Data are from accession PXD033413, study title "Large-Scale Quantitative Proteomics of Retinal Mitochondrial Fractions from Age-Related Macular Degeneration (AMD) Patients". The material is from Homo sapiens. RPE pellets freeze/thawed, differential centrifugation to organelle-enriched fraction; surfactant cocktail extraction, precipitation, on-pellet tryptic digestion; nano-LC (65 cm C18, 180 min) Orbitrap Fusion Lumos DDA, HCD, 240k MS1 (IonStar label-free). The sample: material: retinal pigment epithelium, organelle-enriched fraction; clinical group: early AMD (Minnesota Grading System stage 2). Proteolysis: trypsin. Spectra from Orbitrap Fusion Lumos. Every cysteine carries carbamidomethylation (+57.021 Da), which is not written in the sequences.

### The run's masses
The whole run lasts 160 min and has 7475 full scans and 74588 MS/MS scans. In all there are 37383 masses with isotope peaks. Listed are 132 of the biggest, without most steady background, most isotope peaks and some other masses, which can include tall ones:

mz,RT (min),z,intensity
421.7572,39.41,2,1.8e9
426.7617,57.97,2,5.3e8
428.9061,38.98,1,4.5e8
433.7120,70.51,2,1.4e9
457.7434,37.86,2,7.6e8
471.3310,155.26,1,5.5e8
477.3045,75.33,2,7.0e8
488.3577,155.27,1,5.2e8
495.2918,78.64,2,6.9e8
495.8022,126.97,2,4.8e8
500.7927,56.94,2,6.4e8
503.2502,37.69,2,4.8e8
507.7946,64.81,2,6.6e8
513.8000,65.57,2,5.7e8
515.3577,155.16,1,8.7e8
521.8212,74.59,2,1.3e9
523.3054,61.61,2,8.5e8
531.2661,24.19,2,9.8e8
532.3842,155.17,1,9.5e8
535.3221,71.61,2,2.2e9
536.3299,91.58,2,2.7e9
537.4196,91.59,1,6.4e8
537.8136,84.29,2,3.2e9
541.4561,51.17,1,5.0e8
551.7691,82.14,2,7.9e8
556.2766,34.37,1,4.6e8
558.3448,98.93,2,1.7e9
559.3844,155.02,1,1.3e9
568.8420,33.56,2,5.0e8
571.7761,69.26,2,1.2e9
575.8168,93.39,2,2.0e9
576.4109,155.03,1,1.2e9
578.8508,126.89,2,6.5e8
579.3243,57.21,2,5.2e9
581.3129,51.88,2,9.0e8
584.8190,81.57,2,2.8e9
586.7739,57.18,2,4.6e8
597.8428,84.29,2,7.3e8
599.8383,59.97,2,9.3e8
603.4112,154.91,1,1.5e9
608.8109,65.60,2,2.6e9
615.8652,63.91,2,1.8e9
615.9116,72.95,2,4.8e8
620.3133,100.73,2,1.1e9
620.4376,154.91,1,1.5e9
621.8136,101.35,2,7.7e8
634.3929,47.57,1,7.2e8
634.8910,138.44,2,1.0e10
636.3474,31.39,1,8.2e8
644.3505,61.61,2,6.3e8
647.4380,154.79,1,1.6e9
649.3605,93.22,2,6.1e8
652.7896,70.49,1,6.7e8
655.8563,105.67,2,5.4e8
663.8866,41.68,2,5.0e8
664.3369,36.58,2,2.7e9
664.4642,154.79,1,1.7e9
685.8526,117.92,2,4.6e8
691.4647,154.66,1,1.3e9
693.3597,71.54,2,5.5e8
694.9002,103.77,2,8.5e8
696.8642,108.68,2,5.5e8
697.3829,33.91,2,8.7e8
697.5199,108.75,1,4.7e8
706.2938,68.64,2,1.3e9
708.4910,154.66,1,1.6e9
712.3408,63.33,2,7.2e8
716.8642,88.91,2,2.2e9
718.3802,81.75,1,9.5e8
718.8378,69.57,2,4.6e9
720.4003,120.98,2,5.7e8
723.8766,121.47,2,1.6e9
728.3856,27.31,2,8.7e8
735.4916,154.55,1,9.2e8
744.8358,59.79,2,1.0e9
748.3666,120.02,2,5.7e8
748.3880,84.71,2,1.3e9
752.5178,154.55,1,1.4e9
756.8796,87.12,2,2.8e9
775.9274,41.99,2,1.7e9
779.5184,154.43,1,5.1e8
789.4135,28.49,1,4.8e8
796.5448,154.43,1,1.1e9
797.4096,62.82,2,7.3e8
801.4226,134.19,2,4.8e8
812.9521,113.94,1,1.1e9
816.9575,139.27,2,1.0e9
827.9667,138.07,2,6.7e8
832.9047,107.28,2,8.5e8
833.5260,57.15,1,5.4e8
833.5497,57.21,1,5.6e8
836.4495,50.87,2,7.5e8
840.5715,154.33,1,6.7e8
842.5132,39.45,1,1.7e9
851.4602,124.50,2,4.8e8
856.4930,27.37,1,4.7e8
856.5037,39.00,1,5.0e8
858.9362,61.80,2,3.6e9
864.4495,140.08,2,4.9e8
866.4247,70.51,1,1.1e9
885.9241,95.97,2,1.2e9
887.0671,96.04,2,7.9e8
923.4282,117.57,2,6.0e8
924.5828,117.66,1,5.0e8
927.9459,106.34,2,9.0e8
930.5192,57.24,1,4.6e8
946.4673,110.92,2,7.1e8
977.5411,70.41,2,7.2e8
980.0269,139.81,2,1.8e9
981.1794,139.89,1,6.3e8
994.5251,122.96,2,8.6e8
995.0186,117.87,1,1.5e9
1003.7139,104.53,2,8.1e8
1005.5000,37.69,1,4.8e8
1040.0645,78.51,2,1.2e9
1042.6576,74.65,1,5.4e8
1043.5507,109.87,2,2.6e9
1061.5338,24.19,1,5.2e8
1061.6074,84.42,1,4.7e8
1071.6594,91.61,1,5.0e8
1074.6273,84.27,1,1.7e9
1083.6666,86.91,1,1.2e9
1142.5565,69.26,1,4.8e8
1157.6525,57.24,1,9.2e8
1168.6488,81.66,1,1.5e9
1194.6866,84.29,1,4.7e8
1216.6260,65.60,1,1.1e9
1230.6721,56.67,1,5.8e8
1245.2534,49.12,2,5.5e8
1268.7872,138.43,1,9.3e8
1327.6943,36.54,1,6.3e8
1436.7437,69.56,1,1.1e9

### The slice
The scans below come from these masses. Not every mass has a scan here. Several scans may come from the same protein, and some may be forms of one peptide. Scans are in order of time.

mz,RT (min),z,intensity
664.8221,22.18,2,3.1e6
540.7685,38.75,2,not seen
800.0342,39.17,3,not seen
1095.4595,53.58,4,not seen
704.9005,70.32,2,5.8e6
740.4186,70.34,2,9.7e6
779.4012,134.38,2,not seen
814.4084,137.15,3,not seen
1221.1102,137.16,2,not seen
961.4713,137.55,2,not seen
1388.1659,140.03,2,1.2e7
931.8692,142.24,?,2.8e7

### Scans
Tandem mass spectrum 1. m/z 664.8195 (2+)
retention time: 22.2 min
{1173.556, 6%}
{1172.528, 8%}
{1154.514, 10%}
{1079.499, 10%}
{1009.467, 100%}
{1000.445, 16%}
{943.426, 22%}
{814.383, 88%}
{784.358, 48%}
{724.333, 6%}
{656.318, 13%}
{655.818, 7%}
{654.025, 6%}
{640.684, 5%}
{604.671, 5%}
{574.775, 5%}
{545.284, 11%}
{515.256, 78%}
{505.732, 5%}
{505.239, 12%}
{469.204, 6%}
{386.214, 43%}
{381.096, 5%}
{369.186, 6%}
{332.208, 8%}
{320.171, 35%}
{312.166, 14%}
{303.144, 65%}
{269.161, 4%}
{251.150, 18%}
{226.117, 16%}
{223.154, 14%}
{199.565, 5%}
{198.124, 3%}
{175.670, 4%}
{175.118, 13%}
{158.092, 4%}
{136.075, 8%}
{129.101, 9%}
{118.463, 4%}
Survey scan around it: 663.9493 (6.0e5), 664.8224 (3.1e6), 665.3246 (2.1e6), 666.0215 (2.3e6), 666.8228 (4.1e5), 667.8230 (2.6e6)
Peaks accounted for:
1009.467  y10
814.383  b7
515.256  y5
303.144  b2-NH3
784.358  y8
386.214  y4
320.171  b2
943.426  b8
226.117  internal PQ
1000.445  b9
312.166  y3-NH3
175.118  y1
505.239  y10^2
545.284  b4
1079.499  b10-H2O
1154.514  b11
136.075  imm Y
655.818  precursor-H2O^2
369.186  y4-NH3
574.775  y11-NH3^2
158.092  y1-NH3
198.124  internal PQ-CO
Peptide call: YRPQPGDEGPGR, 0.99

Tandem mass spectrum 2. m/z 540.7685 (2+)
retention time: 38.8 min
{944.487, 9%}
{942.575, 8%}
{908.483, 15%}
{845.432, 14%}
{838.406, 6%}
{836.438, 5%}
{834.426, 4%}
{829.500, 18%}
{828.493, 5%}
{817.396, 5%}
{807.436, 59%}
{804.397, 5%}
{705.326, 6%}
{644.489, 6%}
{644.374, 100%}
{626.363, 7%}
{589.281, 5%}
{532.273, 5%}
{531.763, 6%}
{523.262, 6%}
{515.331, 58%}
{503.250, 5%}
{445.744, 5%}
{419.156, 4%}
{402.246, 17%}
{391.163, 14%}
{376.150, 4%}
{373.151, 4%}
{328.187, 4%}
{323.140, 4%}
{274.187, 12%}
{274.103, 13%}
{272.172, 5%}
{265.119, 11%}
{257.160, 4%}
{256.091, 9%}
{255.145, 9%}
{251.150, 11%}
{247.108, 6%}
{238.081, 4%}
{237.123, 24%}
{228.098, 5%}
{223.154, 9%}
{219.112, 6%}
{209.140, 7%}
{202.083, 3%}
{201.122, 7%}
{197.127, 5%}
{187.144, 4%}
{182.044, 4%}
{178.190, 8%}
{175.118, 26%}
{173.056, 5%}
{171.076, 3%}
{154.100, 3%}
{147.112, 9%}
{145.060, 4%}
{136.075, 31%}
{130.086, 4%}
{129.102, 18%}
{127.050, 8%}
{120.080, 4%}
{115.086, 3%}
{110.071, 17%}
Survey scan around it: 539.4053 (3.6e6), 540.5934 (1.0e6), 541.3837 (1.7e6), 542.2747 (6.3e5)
Peaks accounted for:
644.374  y5
807.436  y6
515.331  y4
136.075  imm Y
175.118  y1
237.123  internal TY-CO
402.246  y3
908.483  y7
274.103  b3
274.187  y2
265.119  internal TY
256.091  b3-H2O
626.363  y5-H2O
247.108  internal TY-H2O
531.763  precursor-H2O^2
173.056  b2
503.250  y8-H2O^2
445.744  y7-H2O^2
145.060  a2
419.156  b4-H2O
257.160  y2-NH3
Peptide call: GDTYELQVR, 0.99

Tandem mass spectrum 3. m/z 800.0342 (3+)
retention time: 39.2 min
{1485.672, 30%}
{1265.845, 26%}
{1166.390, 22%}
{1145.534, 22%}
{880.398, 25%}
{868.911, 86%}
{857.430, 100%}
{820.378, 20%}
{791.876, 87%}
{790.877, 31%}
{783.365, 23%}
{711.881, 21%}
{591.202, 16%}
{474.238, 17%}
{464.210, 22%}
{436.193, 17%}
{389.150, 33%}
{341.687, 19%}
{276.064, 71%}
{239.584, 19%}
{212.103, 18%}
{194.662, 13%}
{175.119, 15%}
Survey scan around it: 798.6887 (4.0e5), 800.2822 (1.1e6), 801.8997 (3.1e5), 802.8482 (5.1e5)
Peaks accounted for:
857.430  y7
791.876  y13^2
868.911  y15^2
276.064  b2
389.150  b3
1485.672  y12
783.365  y13-NH3^2
1145.534  y9
464.210  internal PGPPD
820.378  y14^2
436.193  y3
175.119  y1
Peptide call: CDITTAPGPPDQCKPPQVTCR, 0.99

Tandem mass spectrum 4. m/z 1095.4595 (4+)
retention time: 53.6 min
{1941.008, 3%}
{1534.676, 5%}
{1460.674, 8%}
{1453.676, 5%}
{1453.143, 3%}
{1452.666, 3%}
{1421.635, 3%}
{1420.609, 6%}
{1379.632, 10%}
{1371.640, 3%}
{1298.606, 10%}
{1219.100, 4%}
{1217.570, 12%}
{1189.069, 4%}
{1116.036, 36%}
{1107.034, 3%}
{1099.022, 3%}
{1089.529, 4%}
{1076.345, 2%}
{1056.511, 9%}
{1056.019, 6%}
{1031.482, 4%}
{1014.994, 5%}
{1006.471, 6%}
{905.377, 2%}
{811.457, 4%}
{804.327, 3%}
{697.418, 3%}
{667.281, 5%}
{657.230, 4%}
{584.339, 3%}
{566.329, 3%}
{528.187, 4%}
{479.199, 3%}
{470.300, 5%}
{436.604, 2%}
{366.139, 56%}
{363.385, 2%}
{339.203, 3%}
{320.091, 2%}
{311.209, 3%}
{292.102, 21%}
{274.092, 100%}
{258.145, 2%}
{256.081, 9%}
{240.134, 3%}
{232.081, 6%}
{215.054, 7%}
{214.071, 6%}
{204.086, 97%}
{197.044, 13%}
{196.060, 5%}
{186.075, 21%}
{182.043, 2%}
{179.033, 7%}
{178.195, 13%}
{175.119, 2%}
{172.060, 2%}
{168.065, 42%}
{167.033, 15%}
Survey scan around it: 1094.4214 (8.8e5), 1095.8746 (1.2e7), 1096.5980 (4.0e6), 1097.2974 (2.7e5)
Peaks accounted for:
274.092  ox NeuAc-H2O
204.086  ox HexNAc
366.139  ox HexHexNAc
168.065  ox HexNAc-2H2O
1116.036  Y1^2
292.102  ox NeuAc
186.075  ox HexNAc-H2O
1217.570  Y2^2
1379.632  Y4^2
1298.606  Y3^2
1460.674  Y5^2
470.300  b5
667.281  y6
657.230  ox HexHexNAcNeuAc
1189.069  Y1+Fuc^2
528.187  ox Hex2HexNAc
811.457  b8
479.199  y4
240.134  b3-H2O
566.329  b6-H2O
697.418  b7
339.203  b4-H2O
804.327  y7
584.339  b6
175.119  y1
905.377  y8
258.145  b3
Peptide call: VASVININPN[+2350.8304]TTHSTGSCR, 0.90

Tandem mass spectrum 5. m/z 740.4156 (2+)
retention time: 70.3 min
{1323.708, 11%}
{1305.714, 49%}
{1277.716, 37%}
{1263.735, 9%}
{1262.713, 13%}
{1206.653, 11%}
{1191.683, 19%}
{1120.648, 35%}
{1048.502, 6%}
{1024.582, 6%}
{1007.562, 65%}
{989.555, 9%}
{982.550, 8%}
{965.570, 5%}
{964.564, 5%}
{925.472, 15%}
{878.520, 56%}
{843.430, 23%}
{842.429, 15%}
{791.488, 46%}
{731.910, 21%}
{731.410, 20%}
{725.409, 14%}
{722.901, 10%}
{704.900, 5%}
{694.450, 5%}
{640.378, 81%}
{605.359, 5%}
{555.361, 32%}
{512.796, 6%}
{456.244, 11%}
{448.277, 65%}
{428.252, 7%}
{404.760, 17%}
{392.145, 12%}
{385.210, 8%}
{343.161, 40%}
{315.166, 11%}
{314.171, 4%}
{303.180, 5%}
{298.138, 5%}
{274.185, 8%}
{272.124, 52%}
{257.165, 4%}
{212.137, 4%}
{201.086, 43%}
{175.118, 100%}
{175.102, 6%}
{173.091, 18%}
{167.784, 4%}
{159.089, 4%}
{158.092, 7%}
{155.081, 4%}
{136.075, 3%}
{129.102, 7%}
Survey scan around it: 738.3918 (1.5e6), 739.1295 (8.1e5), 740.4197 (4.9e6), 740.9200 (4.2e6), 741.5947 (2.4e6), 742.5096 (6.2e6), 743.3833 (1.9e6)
Peaks accounted for:
175.118  y1
640.378  y12^2
448.277  y8^2
1007.562  y9-NH3
878.520  y8-NH3
272.124  b3
1305.714  b13
791.488  y7-NH3
201.086  b2
343.161  b4
1277.716  a13
1120.648  y10-NH3
555.361  y5
731.910  precursor-NH3^2
731.410  precursor-H2O^2
1191.683  y11-NH3
173.091  a2
404.760  y7^2
925.472  b9
1262.713  y12-NH3
456.244  b5
315.166  a4
1206.653  b12
274.185  y2
385.210  internal EAAL
428.252  a5
158.092  y1-NH3
1024.582  y9
512.796  y9^2
704.900  y13^2
314.171  internal ALE
Peptide call: AEAALESPRPALVR, 0.99

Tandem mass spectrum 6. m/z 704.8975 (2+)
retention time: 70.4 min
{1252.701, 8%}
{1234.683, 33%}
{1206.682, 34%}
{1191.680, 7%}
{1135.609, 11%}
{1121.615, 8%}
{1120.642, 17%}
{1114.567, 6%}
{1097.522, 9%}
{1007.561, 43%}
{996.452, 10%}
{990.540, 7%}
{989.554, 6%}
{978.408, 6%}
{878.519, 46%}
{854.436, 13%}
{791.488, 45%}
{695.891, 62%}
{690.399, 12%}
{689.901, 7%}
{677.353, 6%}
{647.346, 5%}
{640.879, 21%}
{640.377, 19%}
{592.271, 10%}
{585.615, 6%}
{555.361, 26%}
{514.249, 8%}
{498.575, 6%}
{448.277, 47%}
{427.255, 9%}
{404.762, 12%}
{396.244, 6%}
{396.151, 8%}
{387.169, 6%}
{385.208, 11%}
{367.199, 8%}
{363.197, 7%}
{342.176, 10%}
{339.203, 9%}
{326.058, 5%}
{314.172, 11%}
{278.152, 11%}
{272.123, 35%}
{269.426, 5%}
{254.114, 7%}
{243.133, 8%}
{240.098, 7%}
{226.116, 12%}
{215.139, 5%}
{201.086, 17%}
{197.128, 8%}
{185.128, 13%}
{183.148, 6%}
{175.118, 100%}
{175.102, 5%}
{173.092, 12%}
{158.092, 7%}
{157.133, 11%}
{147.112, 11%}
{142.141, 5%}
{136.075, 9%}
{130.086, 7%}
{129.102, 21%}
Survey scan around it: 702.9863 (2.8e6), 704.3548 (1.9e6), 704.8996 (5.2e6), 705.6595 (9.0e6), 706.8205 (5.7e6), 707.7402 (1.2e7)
Relative to scan 5, the neutral mass is about 71.04 Da lighter. The two peak together, so the shorter may have broken off the longer in the ion source. Recurring here: that scan's y1, y5, y7^2, y8^2 and y12^2. Shifted by that mass: scan 5's b3 to 201.086 (b2 here), b4 to 272.123 (b3 here), b5 to 385.208 (b4 here), b9 to 854.436 (b8 here), b12 to 1135.609 (b11 here).
Peaks accounted for:
175.118  y1
695.891  precursor-H2O^2
448.277  y8^2
878.519  y8-NH3
791.488  y7-NH3
1007.561  y9-NH3
272.123  b3
1206.682  a12
1234.683  b12
555.361  y5
640.879  y12^2 13C
640.377  y12^2
201.086  b2
1120.642  y10-NH3
185.128  internal AL
854.436  b8
404.762  y7^2
173.092  a2
314.172  internal ALE
1135.609  b11
157.133  internal AL-CO
385.208  b4
514.249  b5
367.199  b4-H2O
243.133  internal LE
1191.680  y11-NH3
254.114  b3-H2O
158.092  y1-NH3
396.244  y7-NH3^2
215.139  internal LE-CO
Peptide call: EAALESPRPALVR, 0.99

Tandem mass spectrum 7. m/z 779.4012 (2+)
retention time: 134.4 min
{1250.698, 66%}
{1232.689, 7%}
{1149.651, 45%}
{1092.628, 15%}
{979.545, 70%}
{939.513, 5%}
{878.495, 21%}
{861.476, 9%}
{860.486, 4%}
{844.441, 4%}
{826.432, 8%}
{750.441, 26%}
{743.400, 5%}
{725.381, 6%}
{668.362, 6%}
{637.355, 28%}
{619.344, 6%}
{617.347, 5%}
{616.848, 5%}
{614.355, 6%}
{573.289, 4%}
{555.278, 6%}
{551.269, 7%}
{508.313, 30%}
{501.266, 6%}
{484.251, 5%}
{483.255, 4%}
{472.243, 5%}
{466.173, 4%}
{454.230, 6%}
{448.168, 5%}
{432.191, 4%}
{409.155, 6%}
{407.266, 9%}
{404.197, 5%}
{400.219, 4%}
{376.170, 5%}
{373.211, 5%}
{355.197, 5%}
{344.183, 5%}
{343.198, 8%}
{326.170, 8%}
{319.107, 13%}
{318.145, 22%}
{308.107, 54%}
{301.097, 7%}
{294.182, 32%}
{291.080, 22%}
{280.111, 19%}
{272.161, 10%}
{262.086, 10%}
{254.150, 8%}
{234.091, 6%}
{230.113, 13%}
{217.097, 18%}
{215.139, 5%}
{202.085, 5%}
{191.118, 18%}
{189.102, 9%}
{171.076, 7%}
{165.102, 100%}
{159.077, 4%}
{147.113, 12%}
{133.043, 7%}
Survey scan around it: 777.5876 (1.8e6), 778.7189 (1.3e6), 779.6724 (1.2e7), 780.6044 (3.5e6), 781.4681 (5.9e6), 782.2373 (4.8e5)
Peaks accounted for:
979.545  y8
1250.698  y11
308.107  b2
1149.651  y10
294.182  y2
508.313  y4
637.355  y5
750.441  y6
878.495  y7
280.111  a2
1092.628  y9
319.107  internal CTG
230.113  internal TQ
147.113  y1
272.161  internal TGL
262.086  internal CT
861.476  y7-NH3
407.266  y3
326.170  internal IET-H2O
254.150  internal TGL-H2O
343.198  internal LTQ
301.097  internal CTG-H2O
133.043  imm C(cam)
1232.689  y11-H2O
234.091  internal CT-CO
409.155  b3
619.344  y5-H2O
472.243  internal TQIE
448.168  b4-H2O
373.211  internal TGLT
215.139  internal LT
344.183  internal IET
617.347  y11-H2O^2 13C
616.848  y11-H2O^2
860.486  y7-H2O
432.191  internal CTGL
400.219  internal GLTQ
159.077  internal TG
466.173  b4
Peptide call: FCTGLTQIETLFK, 0.99

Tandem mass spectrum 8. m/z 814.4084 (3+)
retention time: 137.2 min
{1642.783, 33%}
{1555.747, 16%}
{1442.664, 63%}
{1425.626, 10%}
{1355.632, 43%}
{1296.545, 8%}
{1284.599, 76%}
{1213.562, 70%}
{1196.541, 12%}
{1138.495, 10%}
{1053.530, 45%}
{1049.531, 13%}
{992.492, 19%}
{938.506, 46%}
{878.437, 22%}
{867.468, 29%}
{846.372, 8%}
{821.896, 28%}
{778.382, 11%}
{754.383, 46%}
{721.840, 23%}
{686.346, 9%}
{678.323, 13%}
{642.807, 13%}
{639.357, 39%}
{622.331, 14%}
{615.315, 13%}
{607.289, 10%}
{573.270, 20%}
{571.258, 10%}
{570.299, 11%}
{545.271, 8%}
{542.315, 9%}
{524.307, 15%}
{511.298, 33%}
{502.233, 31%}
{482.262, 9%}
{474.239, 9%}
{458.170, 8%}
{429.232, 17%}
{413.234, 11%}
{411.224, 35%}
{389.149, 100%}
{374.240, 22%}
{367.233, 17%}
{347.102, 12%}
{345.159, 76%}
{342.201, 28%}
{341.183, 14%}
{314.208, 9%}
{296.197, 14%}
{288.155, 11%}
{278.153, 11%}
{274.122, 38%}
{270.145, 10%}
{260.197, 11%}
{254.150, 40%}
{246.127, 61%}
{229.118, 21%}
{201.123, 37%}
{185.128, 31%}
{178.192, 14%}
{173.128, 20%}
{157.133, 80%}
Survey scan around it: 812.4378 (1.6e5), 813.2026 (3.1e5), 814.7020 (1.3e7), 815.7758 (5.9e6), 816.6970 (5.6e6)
Peaks accounted for:
389.149  internal CLD
157.133  a2
1284.599  y11
345.159  b3
1213.562  y10
1442.664  y13
246.127  internal LC-CO
938.506  y8
754.383  y6
1053.530  y9
1355.632  y12
639.357  y5
274.122  internal LC
201.123  internal LS
511.298  y4
1642.783  y15
185.128  b2
502.233  internal LCLD
867.468  y7
342.201  internal LDL
821.896  y15^2
721.840  y13^2
878.437  y16^2
374.240  y3
229.118  internal LD
173.128  internal LS-CO
573.270  b5
992.492  y18^2
429.232  internal DLLS
1555.747  y14
622.331  y5-NH3
296.197  internal LLS-H2O
678.323  y12^2
642.807  y11^2
347.102  internal ACD
1196.541  y10-NH3
260.197  y2
778.382  y14^2
288.155  internal SLS
607.289  y10^2
270.145  internal SLS-H2O
314.208  internal LLS
545.271  a5
Peptide call: ALCLDLLSLSAACDALDQHNLK, 0.99

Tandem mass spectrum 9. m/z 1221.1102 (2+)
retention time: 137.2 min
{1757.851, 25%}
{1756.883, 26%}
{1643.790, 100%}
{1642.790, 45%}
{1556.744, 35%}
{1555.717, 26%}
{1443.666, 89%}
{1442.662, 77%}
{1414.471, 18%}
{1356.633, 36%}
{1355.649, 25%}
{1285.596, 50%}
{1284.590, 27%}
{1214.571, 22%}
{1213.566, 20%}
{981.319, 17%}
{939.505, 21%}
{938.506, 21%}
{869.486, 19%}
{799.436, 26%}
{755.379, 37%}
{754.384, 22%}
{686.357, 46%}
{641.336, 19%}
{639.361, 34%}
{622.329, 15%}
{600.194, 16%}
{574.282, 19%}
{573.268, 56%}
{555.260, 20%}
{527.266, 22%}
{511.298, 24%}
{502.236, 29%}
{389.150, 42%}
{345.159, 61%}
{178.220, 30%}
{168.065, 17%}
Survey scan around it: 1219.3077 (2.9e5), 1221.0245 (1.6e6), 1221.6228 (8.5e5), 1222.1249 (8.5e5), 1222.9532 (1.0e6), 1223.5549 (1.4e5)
The same neutral mass as scan 8, at another charge and at about the same time. Shared peaks include that scan's y5, y6, y8, y10, y11, y12, y13 and y15.
Peaks accounted for:
1443.666  y13 13C
1442.662  y13
345.159  b3
573.268  b5
686.357  b6
1642.790  y15
389.150  internal CLD
1556.744  b15-H2O
639.361  y5
502.236  internal LCLD
1284.590  y11
799.436  b7
1355.649  y12
511.298  y4
1214.571  y10 13C
754.384  y6
939.505  y8 13C
938.506  y8
1213.566  y10
555.260  b5-H2O
622.329  y5-NH3
Peptide call: ALCLDLLSLSAACDALDQHNLK, 0.99

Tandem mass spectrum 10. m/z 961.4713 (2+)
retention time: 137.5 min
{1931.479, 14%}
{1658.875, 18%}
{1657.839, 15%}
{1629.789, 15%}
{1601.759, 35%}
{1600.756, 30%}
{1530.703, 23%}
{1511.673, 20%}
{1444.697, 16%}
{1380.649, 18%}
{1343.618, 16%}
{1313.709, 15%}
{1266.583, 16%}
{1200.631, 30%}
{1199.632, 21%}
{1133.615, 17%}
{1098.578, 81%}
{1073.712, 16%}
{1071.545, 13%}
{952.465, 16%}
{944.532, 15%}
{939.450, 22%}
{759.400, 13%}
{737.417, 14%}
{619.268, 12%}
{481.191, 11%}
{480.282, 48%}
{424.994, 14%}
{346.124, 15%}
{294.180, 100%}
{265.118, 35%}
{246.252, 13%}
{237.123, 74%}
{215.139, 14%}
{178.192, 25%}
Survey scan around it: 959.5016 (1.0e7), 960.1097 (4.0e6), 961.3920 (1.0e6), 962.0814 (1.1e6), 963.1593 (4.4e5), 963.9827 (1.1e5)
Peaks accounted for:
294.180  y2
1098.578  y10
237.123  a2
480.282  y4
265.118  b2
1200.631  y11 13C
1199.632  y11
1511.673  b14-H2O
952.465  precursor-H2O^2
1657.839  y15
346.124  internal TDE
215.139  internal LT
737.417  y7
481.191  b4
Peptide call: TYTDELTPIESAVSVFK with a sodium ion in place of a proton (+21.982 Da) (unlocalised), 0.90

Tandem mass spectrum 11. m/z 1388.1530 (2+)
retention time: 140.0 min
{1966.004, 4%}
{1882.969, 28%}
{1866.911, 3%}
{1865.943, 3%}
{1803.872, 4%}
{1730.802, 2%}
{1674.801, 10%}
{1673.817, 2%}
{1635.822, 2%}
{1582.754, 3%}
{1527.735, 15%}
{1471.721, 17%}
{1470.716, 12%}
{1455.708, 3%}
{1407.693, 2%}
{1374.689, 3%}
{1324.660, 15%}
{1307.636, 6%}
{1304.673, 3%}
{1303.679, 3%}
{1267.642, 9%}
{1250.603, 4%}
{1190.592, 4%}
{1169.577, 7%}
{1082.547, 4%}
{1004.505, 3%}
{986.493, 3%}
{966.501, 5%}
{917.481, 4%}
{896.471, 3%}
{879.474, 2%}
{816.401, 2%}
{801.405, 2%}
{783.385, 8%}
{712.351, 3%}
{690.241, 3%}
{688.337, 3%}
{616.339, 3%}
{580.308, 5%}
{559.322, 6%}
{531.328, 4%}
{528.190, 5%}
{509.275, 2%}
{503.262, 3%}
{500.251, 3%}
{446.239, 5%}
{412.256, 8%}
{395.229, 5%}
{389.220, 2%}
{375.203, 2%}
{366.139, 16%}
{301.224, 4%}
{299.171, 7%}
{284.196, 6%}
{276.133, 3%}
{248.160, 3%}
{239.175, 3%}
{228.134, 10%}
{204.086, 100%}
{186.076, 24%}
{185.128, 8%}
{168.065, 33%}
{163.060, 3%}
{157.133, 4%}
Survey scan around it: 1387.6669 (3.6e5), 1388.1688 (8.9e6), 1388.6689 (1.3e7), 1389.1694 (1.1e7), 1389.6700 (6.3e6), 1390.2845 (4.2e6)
Peaks accounted for: -
Peptide call: not identified

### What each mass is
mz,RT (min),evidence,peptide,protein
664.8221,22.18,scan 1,YRPQPGDEGPGR,DNAJC25
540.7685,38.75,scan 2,GDTYELQVR,MAGT1
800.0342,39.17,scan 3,CDITTAPGPPDQCKPPQVTCR,FNDC3A
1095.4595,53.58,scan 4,VASVININPN[+2350.8304]TTHSTGSCR,LAMP2
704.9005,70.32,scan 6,EAALESPRPALVR,NHERF1
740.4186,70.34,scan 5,AEAALESPRPALVR,NHERF1
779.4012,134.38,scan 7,FCTGLTQIETLFK,CKB
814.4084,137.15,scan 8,ALCLDLLSLSAACDALDQHNLK,DMD
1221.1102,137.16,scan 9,ALCLDLLSLSAACDALDQHNLK,DMD
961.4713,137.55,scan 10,TYTDELTPIESAVSVFK + a sodium ion in place of a proton (+21.982 Da) (site open),NDUFS3
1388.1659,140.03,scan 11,no label,-
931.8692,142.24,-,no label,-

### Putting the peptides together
- Scans 5 and 6: 2 peptides of Na(+)/H(+) exchange regulatory cofactor NHE-RF1 (NHERF1, O14745). These scans cover residues 274-287 of its 358 residues.